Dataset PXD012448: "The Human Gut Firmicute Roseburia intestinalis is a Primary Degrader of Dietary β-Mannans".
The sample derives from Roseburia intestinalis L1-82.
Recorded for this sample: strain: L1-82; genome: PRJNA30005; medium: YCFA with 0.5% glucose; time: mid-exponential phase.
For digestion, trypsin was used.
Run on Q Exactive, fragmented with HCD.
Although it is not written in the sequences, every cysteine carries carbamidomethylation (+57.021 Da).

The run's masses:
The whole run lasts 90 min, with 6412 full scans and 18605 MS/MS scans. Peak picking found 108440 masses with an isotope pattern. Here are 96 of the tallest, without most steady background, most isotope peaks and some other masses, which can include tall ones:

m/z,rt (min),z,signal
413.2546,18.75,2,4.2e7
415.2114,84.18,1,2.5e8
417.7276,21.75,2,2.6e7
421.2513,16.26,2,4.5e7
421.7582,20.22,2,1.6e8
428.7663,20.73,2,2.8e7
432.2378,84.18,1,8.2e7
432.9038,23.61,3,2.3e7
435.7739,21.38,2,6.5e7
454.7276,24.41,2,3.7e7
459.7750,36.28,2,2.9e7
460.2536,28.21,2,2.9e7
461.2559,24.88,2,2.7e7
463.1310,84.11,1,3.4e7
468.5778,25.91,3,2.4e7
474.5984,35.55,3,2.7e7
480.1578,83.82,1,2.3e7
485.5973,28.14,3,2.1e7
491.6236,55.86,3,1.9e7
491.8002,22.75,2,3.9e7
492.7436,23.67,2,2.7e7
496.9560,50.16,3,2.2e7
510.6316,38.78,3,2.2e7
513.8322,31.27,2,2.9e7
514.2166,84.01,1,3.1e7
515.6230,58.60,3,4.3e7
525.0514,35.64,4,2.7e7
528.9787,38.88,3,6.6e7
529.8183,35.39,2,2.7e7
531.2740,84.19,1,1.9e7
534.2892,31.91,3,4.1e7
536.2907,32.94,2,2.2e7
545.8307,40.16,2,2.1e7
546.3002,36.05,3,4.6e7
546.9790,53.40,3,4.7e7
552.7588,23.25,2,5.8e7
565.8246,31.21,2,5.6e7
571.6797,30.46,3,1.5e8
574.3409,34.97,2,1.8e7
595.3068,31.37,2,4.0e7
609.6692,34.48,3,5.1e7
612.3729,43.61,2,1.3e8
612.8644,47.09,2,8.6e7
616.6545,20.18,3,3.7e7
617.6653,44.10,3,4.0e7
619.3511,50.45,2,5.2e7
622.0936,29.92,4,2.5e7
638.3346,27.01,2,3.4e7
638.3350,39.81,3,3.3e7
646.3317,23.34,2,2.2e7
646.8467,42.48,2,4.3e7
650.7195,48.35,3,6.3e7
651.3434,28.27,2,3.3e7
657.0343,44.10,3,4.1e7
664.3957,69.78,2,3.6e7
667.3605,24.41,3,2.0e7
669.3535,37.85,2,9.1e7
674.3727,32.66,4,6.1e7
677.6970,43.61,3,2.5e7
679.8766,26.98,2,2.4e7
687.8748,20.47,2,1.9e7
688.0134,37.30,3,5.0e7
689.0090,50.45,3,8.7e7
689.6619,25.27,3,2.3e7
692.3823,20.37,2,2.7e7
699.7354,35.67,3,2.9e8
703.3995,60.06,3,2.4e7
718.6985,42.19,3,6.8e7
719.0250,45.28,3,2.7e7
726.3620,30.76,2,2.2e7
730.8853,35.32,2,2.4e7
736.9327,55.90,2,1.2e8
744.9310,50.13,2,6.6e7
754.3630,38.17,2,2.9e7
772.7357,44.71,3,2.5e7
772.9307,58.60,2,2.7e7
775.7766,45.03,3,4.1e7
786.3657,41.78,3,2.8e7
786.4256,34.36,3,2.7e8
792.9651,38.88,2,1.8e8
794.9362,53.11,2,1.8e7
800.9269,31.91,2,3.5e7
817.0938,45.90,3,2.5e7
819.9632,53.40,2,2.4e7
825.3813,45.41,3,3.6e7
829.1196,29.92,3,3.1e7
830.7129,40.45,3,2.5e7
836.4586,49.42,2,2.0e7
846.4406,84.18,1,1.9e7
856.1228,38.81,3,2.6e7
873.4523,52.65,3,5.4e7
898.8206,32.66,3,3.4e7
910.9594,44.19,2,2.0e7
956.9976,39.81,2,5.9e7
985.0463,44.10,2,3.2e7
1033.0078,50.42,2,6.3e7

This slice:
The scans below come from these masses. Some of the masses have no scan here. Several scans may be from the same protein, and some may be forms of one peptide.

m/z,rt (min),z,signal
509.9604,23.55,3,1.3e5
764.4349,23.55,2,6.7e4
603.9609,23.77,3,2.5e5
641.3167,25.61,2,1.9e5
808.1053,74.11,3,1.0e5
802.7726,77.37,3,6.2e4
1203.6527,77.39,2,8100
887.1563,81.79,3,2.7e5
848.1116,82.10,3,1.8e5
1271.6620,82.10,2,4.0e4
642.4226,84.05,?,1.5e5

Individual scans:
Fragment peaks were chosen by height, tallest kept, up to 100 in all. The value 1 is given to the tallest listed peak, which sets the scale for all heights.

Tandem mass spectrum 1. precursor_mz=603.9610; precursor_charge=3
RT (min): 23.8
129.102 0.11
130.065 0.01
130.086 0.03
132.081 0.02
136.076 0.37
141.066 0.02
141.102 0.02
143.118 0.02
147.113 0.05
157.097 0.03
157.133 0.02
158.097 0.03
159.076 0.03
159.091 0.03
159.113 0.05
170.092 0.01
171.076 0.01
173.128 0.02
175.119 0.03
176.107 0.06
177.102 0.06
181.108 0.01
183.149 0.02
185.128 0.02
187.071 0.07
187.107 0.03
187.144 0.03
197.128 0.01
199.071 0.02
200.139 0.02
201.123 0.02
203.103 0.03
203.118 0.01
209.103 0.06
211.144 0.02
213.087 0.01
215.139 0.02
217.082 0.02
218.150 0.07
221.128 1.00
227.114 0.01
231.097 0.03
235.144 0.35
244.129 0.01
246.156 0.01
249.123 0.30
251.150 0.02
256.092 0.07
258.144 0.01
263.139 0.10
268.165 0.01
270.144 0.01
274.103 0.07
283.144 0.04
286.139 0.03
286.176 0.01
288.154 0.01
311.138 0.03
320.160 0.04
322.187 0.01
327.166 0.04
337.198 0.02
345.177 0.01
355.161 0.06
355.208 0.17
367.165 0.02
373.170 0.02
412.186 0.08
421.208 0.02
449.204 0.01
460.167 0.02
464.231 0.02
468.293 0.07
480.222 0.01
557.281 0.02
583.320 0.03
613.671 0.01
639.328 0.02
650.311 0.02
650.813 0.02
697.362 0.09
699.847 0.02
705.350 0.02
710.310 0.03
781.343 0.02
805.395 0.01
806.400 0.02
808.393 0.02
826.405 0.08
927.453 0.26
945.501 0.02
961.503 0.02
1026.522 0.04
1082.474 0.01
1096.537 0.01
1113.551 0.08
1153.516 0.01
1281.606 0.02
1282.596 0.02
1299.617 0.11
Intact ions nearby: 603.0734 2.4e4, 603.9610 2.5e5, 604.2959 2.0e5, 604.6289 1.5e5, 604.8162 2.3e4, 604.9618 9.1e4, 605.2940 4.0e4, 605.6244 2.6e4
Ranking:
#1 TFYVGESVTENDIHAK (very high)
From: Acid shock protein (RIL182_00862, C7GDW1)
Peaks accounted for: 147.113 is y1 +K, 218.150 is y2 +A, 355.208 is y3 +H, 468.293 is y4 +I, 583.320 is y5 +D, 697.362 is y6 +N, 826.405 is y7 +E, 927.453 is y8 +T, 464.231 is y8 2+, 1026.522 is y9 +V, 1113.551 is y10 +S, 557.281 is y10 2+, 1299.617 is y12 +GE, 650.311 is y12 2+, 699.847 is y13 2+ +V, 249.123 is b2 +TF, 412.186 is b3 +Y, 129.102 is y1-H2O, 130.086 is y1-NH3, 200.139 is y2-H2O, 201.123 is y2-NH3, 337.198 is y3-H2O, 808.393 is y7-H2O, 1281.606 is y12-H2O, 1282.596 is y12-NH3, 221.128 is a2, 157.097 is int. VG, 159.076 is int. GE-CO, 159.113 is int. SV-CO, 181.108 is int. HA-CO, 187.071 is int. GE, 187.107 is int. SV, 199.071 is int. ES-H2O, 203.103 is int. TE-CO, 209.103 is int. HA, 213.087 is int. TE-H2O, 217.082 is int. ES, 231.097 is int. TE, 235.144 is int. YV-CO, 251.150 is int. IH, 256.092 is int. GES-H2O, 263.139 is int. YV, 270.144 is int. SVT-H2O, 274.103 is int. GES, 283.144 is int. FY-CO, 286.139 is int. VGE, 288.154 is int. SVT, 311.138 is int. FY, 320.160 is int. YVG, 322.187 is int. IHA, 373.170 is int. VGES, 449.204 is int. YVGE, 460.167 is int. TEND, 480.222 is int. NDIH, 136.076 is imm(Y), 650.813 is y12 2+ M+1

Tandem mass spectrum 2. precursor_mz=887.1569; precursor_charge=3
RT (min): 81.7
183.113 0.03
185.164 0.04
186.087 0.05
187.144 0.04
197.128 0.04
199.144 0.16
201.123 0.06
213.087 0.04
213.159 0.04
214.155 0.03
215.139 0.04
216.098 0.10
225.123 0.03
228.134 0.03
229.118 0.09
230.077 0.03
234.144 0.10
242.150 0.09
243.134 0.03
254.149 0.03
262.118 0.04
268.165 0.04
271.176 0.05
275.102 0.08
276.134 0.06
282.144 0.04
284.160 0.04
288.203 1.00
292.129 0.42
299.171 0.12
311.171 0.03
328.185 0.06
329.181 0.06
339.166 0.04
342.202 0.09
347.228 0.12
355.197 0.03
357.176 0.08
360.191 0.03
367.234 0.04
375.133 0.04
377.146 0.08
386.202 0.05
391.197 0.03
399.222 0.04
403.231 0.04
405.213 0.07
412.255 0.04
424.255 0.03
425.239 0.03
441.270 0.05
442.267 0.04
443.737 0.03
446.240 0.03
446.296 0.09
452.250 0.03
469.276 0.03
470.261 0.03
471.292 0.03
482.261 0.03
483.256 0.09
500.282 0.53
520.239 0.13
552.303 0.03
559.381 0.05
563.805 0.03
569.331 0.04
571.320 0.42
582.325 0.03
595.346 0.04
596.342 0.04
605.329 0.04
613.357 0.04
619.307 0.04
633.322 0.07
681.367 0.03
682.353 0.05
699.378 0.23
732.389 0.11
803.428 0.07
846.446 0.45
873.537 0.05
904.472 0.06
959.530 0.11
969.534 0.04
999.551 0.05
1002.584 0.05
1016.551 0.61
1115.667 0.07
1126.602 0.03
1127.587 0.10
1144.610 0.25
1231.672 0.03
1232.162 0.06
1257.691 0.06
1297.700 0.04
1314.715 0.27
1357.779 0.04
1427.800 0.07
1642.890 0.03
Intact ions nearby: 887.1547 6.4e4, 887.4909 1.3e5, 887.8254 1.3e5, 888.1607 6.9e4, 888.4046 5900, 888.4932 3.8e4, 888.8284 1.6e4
Ranking: no confident match

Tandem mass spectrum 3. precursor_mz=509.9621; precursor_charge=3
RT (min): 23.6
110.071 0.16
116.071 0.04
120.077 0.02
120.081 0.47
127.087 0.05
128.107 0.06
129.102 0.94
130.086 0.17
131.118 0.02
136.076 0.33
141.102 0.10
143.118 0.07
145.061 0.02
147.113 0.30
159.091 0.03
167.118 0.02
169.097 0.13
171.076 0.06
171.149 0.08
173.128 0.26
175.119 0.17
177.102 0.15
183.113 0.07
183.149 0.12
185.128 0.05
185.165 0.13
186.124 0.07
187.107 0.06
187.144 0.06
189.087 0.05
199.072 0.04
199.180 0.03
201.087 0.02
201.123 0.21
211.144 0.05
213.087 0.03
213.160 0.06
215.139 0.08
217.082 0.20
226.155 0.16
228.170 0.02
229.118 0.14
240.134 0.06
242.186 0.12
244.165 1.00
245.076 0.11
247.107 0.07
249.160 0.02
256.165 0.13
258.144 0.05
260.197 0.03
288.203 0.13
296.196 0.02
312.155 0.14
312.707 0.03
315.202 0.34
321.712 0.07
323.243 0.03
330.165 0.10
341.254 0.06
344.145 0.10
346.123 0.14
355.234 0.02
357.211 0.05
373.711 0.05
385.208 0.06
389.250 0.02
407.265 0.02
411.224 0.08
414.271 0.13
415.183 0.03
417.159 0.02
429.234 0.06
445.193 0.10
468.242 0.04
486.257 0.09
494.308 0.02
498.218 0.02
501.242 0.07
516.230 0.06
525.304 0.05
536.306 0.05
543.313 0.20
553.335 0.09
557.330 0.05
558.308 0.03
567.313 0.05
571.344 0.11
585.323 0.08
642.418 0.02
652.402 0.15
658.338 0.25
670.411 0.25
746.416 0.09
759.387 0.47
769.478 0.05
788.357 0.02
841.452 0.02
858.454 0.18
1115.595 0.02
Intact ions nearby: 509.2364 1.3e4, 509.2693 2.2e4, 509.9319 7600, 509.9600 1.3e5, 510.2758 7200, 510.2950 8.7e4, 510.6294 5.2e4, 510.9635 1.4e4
Ranking:
#1 IKVETVVTDEVAPK (very high)
From: Nitrogen regulatory protein P-II (glnB_1, C7G5D5)
Peaks accounted for: 147.113 is y1 +K, 244.165 is y2 +P, 315.202 is y3 +A, 414.271 is y4 +V, 543.313 is y5 +E, 658.338 is y6 +D, 759.387 is y7 +T, 858.454 is y8 +V, 242.186 is b2 +IK, 341.254 is b3 +V, 571.344 is b5 +ET, 670.411 is b6 +V, 769.478 is b7 +V, 129.102 is y1-H2O, 130.086 is y1-NH3, 226.155 is y2-H2O, 525.304 is y5-H2O, 323.243 is b3-H2O, 553.335 is b5-H2O, 652.402 is b6-H2O, 642.418 is a6, 312.155 is int. VET-H2O, 330.165 is int. VET, 344.145 is int. DEV, 346.123 is int. TDE, 357.211 is int. KVE, 415.183 is int. DEVA, 429.234 is int. VETV, 445.193 is int. VTDE

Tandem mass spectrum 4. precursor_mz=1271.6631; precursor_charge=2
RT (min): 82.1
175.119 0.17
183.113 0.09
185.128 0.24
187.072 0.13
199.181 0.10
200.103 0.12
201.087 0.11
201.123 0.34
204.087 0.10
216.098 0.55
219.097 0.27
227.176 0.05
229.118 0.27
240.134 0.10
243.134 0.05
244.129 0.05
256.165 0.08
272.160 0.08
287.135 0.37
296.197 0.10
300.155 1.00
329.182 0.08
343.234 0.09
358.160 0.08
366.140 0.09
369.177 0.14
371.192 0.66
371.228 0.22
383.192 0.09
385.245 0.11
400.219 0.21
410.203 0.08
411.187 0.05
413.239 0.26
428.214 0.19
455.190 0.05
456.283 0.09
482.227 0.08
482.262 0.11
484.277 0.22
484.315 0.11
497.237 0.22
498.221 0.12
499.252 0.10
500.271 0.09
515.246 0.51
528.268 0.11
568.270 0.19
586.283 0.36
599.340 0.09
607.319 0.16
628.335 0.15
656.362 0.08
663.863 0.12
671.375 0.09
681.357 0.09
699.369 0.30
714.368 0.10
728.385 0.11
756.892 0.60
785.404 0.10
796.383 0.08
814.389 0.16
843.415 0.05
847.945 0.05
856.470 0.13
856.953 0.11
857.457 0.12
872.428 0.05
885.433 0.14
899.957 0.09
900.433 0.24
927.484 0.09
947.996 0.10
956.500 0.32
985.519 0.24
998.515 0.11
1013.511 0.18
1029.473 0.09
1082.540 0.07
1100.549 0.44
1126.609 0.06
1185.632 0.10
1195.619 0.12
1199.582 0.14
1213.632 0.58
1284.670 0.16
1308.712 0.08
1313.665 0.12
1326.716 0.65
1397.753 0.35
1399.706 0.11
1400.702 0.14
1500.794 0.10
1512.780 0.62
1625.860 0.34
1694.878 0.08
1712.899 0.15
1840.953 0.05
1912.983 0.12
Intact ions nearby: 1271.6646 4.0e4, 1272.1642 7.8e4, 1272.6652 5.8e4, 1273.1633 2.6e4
Ranking:
#1 ISLGLEDKEDLIADISQALDAIAE (very high)
From: L-methionine gamma-lyase (mgl_3, C7G865)
Peaks accounted for: 219.097 is y2 +AE, 201.123 is b2 +IS, 371.228 is b4 +LG, 484.315 is b5 +L, 728.385 is b7 +ED, 856.470 is b8 +K, 985.519 is b9 +E, 1100.549 is b10 +D, 1213.632 is b11 +L, 1326.716 is b12 +I, 663.863 is b12 2+, 1397.753 is b13 +A, 1512.780 is b14 +D, 756.892 is b14 2+, 1625.860 is b15 +I, 1712.899 is b16 +S, 856.953 is b16 2+, 1840.953 is b17 +Q, 956.500 is b18 2+ +A, 201.087 is y2-H2O, 900.433 is y9-NH3, 1013.511 is y10-NH3, 1199.582 is y12-NH3, 183.113 is b2-H2O, 296.197 is b3-H2O, 1082.540 is b10-H2O, 1195.619 is b11-H2O, 1308.712 is b12-H2O, 1694.878 is b16-H2O, 847.945 is b16-H2O 2+, 947.996 is b18-NH3 2+, 343.234 is a4, 1185.632 is a11, 185.128 is int. IA, 187.072 is int. AD, 199.181 is int. LI-CO, 200.103 is int. QA, 216.098 is int. SQ, 227.176 is int. LI, 229.118 is int. DL, 243.134 is int. LE, 244.129 is int. DK, 256.165 is int. AIA, 287.135 is int. SQA, 300.155 is int. GLE, 329.182 is int. ISQ, 358.160 is int. LED, 371.192 is int. ALDA, 400.219 is int. ISQA, 413.239 is int. LGLE, 428.214 is int. QALD, 857.457 is b16 2+ M+1

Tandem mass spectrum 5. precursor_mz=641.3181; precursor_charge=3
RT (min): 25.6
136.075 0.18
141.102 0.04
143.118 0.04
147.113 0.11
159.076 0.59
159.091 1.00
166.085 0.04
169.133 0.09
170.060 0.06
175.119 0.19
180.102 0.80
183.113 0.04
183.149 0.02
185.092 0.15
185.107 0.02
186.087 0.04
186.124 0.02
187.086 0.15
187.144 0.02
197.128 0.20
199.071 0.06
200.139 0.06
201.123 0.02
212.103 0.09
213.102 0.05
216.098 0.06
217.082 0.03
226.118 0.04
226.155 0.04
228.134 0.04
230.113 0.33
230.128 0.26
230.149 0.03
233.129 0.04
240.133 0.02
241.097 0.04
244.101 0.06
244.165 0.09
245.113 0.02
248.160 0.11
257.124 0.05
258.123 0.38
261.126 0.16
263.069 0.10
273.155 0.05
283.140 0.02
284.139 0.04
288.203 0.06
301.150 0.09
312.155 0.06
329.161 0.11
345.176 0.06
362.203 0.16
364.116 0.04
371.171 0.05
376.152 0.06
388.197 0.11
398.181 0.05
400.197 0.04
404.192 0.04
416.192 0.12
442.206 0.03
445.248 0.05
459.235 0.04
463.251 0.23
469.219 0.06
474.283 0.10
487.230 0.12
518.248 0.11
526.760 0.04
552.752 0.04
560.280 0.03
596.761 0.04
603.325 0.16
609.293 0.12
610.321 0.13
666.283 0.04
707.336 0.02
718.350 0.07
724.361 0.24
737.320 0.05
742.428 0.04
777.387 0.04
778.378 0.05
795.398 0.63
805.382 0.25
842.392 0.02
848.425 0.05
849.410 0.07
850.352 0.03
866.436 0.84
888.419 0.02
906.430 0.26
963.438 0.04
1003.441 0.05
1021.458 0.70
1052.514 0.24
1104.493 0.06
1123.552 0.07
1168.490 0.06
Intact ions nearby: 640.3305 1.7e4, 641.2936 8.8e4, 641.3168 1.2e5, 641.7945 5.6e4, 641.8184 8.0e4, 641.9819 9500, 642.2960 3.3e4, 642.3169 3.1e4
Ranking: not identified

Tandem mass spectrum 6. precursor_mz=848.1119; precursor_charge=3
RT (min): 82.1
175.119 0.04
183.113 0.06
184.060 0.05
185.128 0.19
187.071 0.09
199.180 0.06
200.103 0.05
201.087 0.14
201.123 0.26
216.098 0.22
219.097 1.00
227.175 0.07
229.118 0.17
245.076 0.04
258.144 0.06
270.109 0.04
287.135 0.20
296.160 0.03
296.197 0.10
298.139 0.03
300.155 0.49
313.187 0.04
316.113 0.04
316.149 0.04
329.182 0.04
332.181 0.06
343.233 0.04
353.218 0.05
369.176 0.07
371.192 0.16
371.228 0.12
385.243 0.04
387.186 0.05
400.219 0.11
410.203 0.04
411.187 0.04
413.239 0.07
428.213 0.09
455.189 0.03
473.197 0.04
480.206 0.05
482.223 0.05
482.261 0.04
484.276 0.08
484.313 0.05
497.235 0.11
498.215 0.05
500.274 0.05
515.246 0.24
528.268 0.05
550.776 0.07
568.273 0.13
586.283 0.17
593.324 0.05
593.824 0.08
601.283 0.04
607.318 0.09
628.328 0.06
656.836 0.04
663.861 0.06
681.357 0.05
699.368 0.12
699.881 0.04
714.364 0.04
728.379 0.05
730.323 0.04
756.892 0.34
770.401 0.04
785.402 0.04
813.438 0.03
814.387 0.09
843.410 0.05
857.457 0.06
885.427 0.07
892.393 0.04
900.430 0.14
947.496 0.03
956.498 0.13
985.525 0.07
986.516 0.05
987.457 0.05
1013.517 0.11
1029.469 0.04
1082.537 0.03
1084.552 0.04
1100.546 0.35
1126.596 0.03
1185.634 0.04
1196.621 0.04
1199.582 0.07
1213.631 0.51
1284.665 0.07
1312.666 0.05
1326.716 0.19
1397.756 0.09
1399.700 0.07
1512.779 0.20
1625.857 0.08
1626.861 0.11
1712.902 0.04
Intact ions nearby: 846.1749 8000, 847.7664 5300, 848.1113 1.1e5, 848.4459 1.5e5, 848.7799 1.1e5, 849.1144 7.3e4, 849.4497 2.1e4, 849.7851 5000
The same neutral mass as scan 4, at another charge and at about the same time. Recurring here: that scan's b12 2+, b13, b14, b14 2+, b15, b16, b18 2+ and y2.
Ranking:
#1 ISLGLEDKEDLIADISQALDAIAE (very high)
From: L-methionine gamma-lyase (mgl_3, C7G865)
Peaks accounted for: 219.097 is y2 +AE, 332.181 is y3 +I, 201.123 is b2 +IS, 371.228 is b4 +LG, 484.313 is b5 +L, 728.379 is b7 +ED, 985.525 is b9 +KE, 1100.546 is b10 +D, 550.776 is b10 2+, 1213.631 is b11 +L, 607.318 is b11 2+, 1326.716 is b12 +I, 663.861 is b12 2+, 1397.756 is b13 +A, 1512.779 is b14 +D, 756.892 is b14 2+, 1625.857 is b15 +I, 813.438 is b15 2+, 1712.902 is b16 +S, 956.498 is b18 2+ +QA, 201.087 is y2-H2O, 900.430 is y9-NH3, 1013.517 is y10-NH3, 1199.582 is y12-NH3, 1312.666 is y13-NH3, 183.113 is b2-H2O, 296.197 is b3-H2O, 353.218 is b4-H2O, 1082.537 is b10-H2O, 947.496 is b18-H2O 2+, 343.233 is a4, 1185.634 is a11, 185.128 is int. IA, 187.071 is int. AD, 199.180 is int. LI-CO, 200.103 is int. QA, 216.098 is int. SQ, 227.175 is int. LI, 229.118 is int. DL, 245.076 is int. ED, 258.144 is int. KE, 287.135 is int. SQA, 298.139 is int. DIS-H2O, 300.155 is int. GLE, 313.187 is int. QAL, 316.149 is int. DIS, 329.182 is int. ISQ, 371.192 is int. ALDA, 387.186 is int. ADIS, 400.219 is int. ISQA, 413.239 is int. LGLE, 428.213 is int. QALD, 1626.861 is b15 M+1

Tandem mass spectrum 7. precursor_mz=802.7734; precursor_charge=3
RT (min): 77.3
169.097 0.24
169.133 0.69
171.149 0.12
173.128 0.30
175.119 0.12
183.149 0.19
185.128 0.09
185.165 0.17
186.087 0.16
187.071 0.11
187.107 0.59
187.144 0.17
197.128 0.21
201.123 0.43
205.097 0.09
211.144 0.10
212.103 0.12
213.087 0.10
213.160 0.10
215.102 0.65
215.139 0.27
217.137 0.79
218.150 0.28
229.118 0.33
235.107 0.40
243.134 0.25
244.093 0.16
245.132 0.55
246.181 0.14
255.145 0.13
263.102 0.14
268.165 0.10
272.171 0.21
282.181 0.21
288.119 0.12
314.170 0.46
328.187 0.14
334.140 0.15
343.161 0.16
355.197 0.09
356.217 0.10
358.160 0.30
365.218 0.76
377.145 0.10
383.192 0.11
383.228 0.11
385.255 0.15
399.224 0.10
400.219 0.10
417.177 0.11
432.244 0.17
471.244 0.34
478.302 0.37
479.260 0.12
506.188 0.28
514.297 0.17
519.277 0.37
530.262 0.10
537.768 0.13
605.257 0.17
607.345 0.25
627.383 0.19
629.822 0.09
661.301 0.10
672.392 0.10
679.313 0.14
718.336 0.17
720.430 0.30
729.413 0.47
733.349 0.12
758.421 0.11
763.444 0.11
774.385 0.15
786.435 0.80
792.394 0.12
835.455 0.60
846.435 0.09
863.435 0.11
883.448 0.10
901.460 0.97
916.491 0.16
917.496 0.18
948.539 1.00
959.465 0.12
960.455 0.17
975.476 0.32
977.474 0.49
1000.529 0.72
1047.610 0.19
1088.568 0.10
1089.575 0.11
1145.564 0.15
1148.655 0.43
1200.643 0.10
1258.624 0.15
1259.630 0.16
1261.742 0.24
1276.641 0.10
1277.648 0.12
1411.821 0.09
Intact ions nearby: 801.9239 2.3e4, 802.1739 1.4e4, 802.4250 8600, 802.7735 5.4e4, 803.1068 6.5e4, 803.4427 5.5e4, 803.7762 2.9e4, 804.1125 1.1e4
Ranking:
#1 LMFGETIANPALTVLDIELFAK (very high)
From: L-methionine gamma-lyase (mgl_3, C7G865)
Peaks accounted for: 218.150 is y2 +AK, 365.218 is y3 +F, 478.302 is y4 +L, 607.345 is y5 +E, 720.430 is y6 +I, 835.455 is y7 +D, 948.539 is y8 +L, 1047.610 is y9 +V, 1148.655 is y10 +T, 1261.742 is y11 +L, 245.132 is b2 +LM, 679.313 is b6, 792.394 is b7 +I, 863.435 is b8 +A, 977.474 is b9 +N, 1145.564 is b11 +PA, 201.123 is y2-NH3, 1411.821 is y13-H2O, 661.301 is b6-H2O, 774.385 is b7-H2O, 959.465 is b9-H2O, 960.455 is b9-NH3, 217.137 is a2, 282.181 is int. PAL, 288.119 is int. GET, 328.187 is int. VLD, 334.140 is int. FGE, 356.217 is int. IEL, 358.160 is int. DIE, 383.228 is int. PALT, 400.219 is int. TIAN, 471.244 is int. LDIE

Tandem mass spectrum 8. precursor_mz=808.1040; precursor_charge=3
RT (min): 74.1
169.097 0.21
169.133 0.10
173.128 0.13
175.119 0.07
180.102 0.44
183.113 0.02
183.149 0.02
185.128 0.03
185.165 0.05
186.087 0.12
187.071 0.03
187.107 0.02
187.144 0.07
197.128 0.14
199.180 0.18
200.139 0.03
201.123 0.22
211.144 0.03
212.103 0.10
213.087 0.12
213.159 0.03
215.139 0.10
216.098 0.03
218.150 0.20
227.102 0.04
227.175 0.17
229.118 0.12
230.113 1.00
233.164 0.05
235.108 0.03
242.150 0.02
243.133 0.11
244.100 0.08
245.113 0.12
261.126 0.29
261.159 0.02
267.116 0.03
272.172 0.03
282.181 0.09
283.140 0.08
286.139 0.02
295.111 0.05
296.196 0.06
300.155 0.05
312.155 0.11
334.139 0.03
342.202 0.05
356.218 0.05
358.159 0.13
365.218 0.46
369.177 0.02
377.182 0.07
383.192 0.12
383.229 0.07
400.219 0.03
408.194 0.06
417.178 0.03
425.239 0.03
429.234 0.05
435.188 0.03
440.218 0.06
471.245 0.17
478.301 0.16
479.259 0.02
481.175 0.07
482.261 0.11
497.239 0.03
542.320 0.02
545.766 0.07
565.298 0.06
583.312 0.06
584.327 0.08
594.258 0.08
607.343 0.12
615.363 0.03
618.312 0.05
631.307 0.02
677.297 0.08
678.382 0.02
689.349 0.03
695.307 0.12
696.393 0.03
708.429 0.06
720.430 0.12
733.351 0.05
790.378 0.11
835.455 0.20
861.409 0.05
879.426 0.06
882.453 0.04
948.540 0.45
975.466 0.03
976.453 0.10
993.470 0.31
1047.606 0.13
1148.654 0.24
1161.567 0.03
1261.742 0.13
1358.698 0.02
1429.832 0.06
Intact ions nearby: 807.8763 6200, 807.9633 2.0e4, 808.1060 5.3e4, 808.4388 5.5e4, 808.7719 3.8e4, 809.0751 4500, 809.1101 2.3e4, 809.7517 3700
Against scan 7, the neutral mass is about 15.99 Da heavier. Shared peaks include that scan's y4, y5, y6, y7, y8, y9, y10 and y11. Shifted by that mass: that scan's b2 to 261.126, b6 to 695.307, b8 to 879.426, b9 to 993.470, b11 to 1161.567.
Ranking:
#1 LM[Oxidation]FGETIANPALTVLDIELFAK (very high)
From: L-methionine gamma-lyase (mgl_3, C7G865)
Peaks accounted for: 218.150 is y2 +AK, 365.218 is y3 +F, 183.113 is y3 2+, 478.301 is y4 +L, 607.343 is y5 +E, 720.430 is y6 +I, 835.455 is y7 +D, 948.540 is y8 +L, 1047.606 is y9 +V, 1148.654 is y10 +T, 1261.742 is y11 +L, 1429.832 is y13 +PA, 261.126 is b2 +LM[Oxidation], 408.194 is b3 +F, 594.258 is b5 +GE, 695.307 is b6 +T, 879.426 is b8 +IA, 993.470 is b9 +N, 1161.567 is b11 +PA, 200.139 is y2-H2O, 201.123 is y2-NH3, 197.128 is b2-CH4SO, 631.307 is b6-CH4SO, 677.297 is b6-H2O, 790.378 is b7-H2O, 861.409 is b8-H2O, 975.466 is b9-H2O, 976.453 is b9-NH3, 282.181 is int. PAL, 283.140 is int. ANP, 334.139 is int. FGE, 342.202 is int. LDI, 356.218 is int. IEL, 358.159 is int. DIE, 383.229 is int. PALT, 400.219 is int. TIAN, 429.234 is int. TVLD, 435.188 is int. FGET, 471.245 is int. LDIE, 481.175 is int. M[Oxidation]FGE

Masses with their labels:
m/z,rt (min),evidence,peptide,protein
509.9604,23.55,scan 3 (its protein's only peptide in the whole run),IKVETVVTDEVAPK,Nitrogen regulatory protein P-II (C7G5D5) (rests on one peptide)
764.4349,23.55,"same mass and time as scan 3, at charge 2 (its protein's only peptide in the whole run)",IKVETVVTDEVAPK,Nitrogen regulatory protein P-II (C7G5D5) (rests on one peptide)
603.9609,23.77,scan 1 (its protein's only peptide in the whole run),TFYVGESVTENDIHAK,Acid shock protein (C7GDW1) (rests on one peptide)
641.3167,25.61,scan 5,unknown,-
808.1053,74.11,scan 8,LM[Oxidation]FGETIANPALTVLDIELFAK,L-methionine gamma-lyase (C7G865)
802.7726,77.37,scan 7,LMFGETIANPALTVLDIELFAK,L-methionine gamma-lyase (C7G865)
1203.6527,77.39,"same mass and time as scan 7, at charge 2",LMFGETIANPALTVLDIELFAK,L-methionine gamma-lyase (C7G865)
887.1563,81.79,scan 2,unknown,-
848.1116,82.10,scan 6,ISLGLEDKEDLIADISQALDAIAE,L-methionine gamma-lyase (C7G865)
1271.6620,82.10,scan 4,ISLGLEDKEDLIADISQALDAIAE,L-methionine gamma-lyase (C7G865)
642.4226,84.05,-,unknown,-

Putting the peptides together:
- Scans 4, 6, 7 and 8: 2 peptides of L-methionine gamma-lyase (mgl_3, C7G865). These scans cover residues 149-170 and 406-429 of its 429 residues.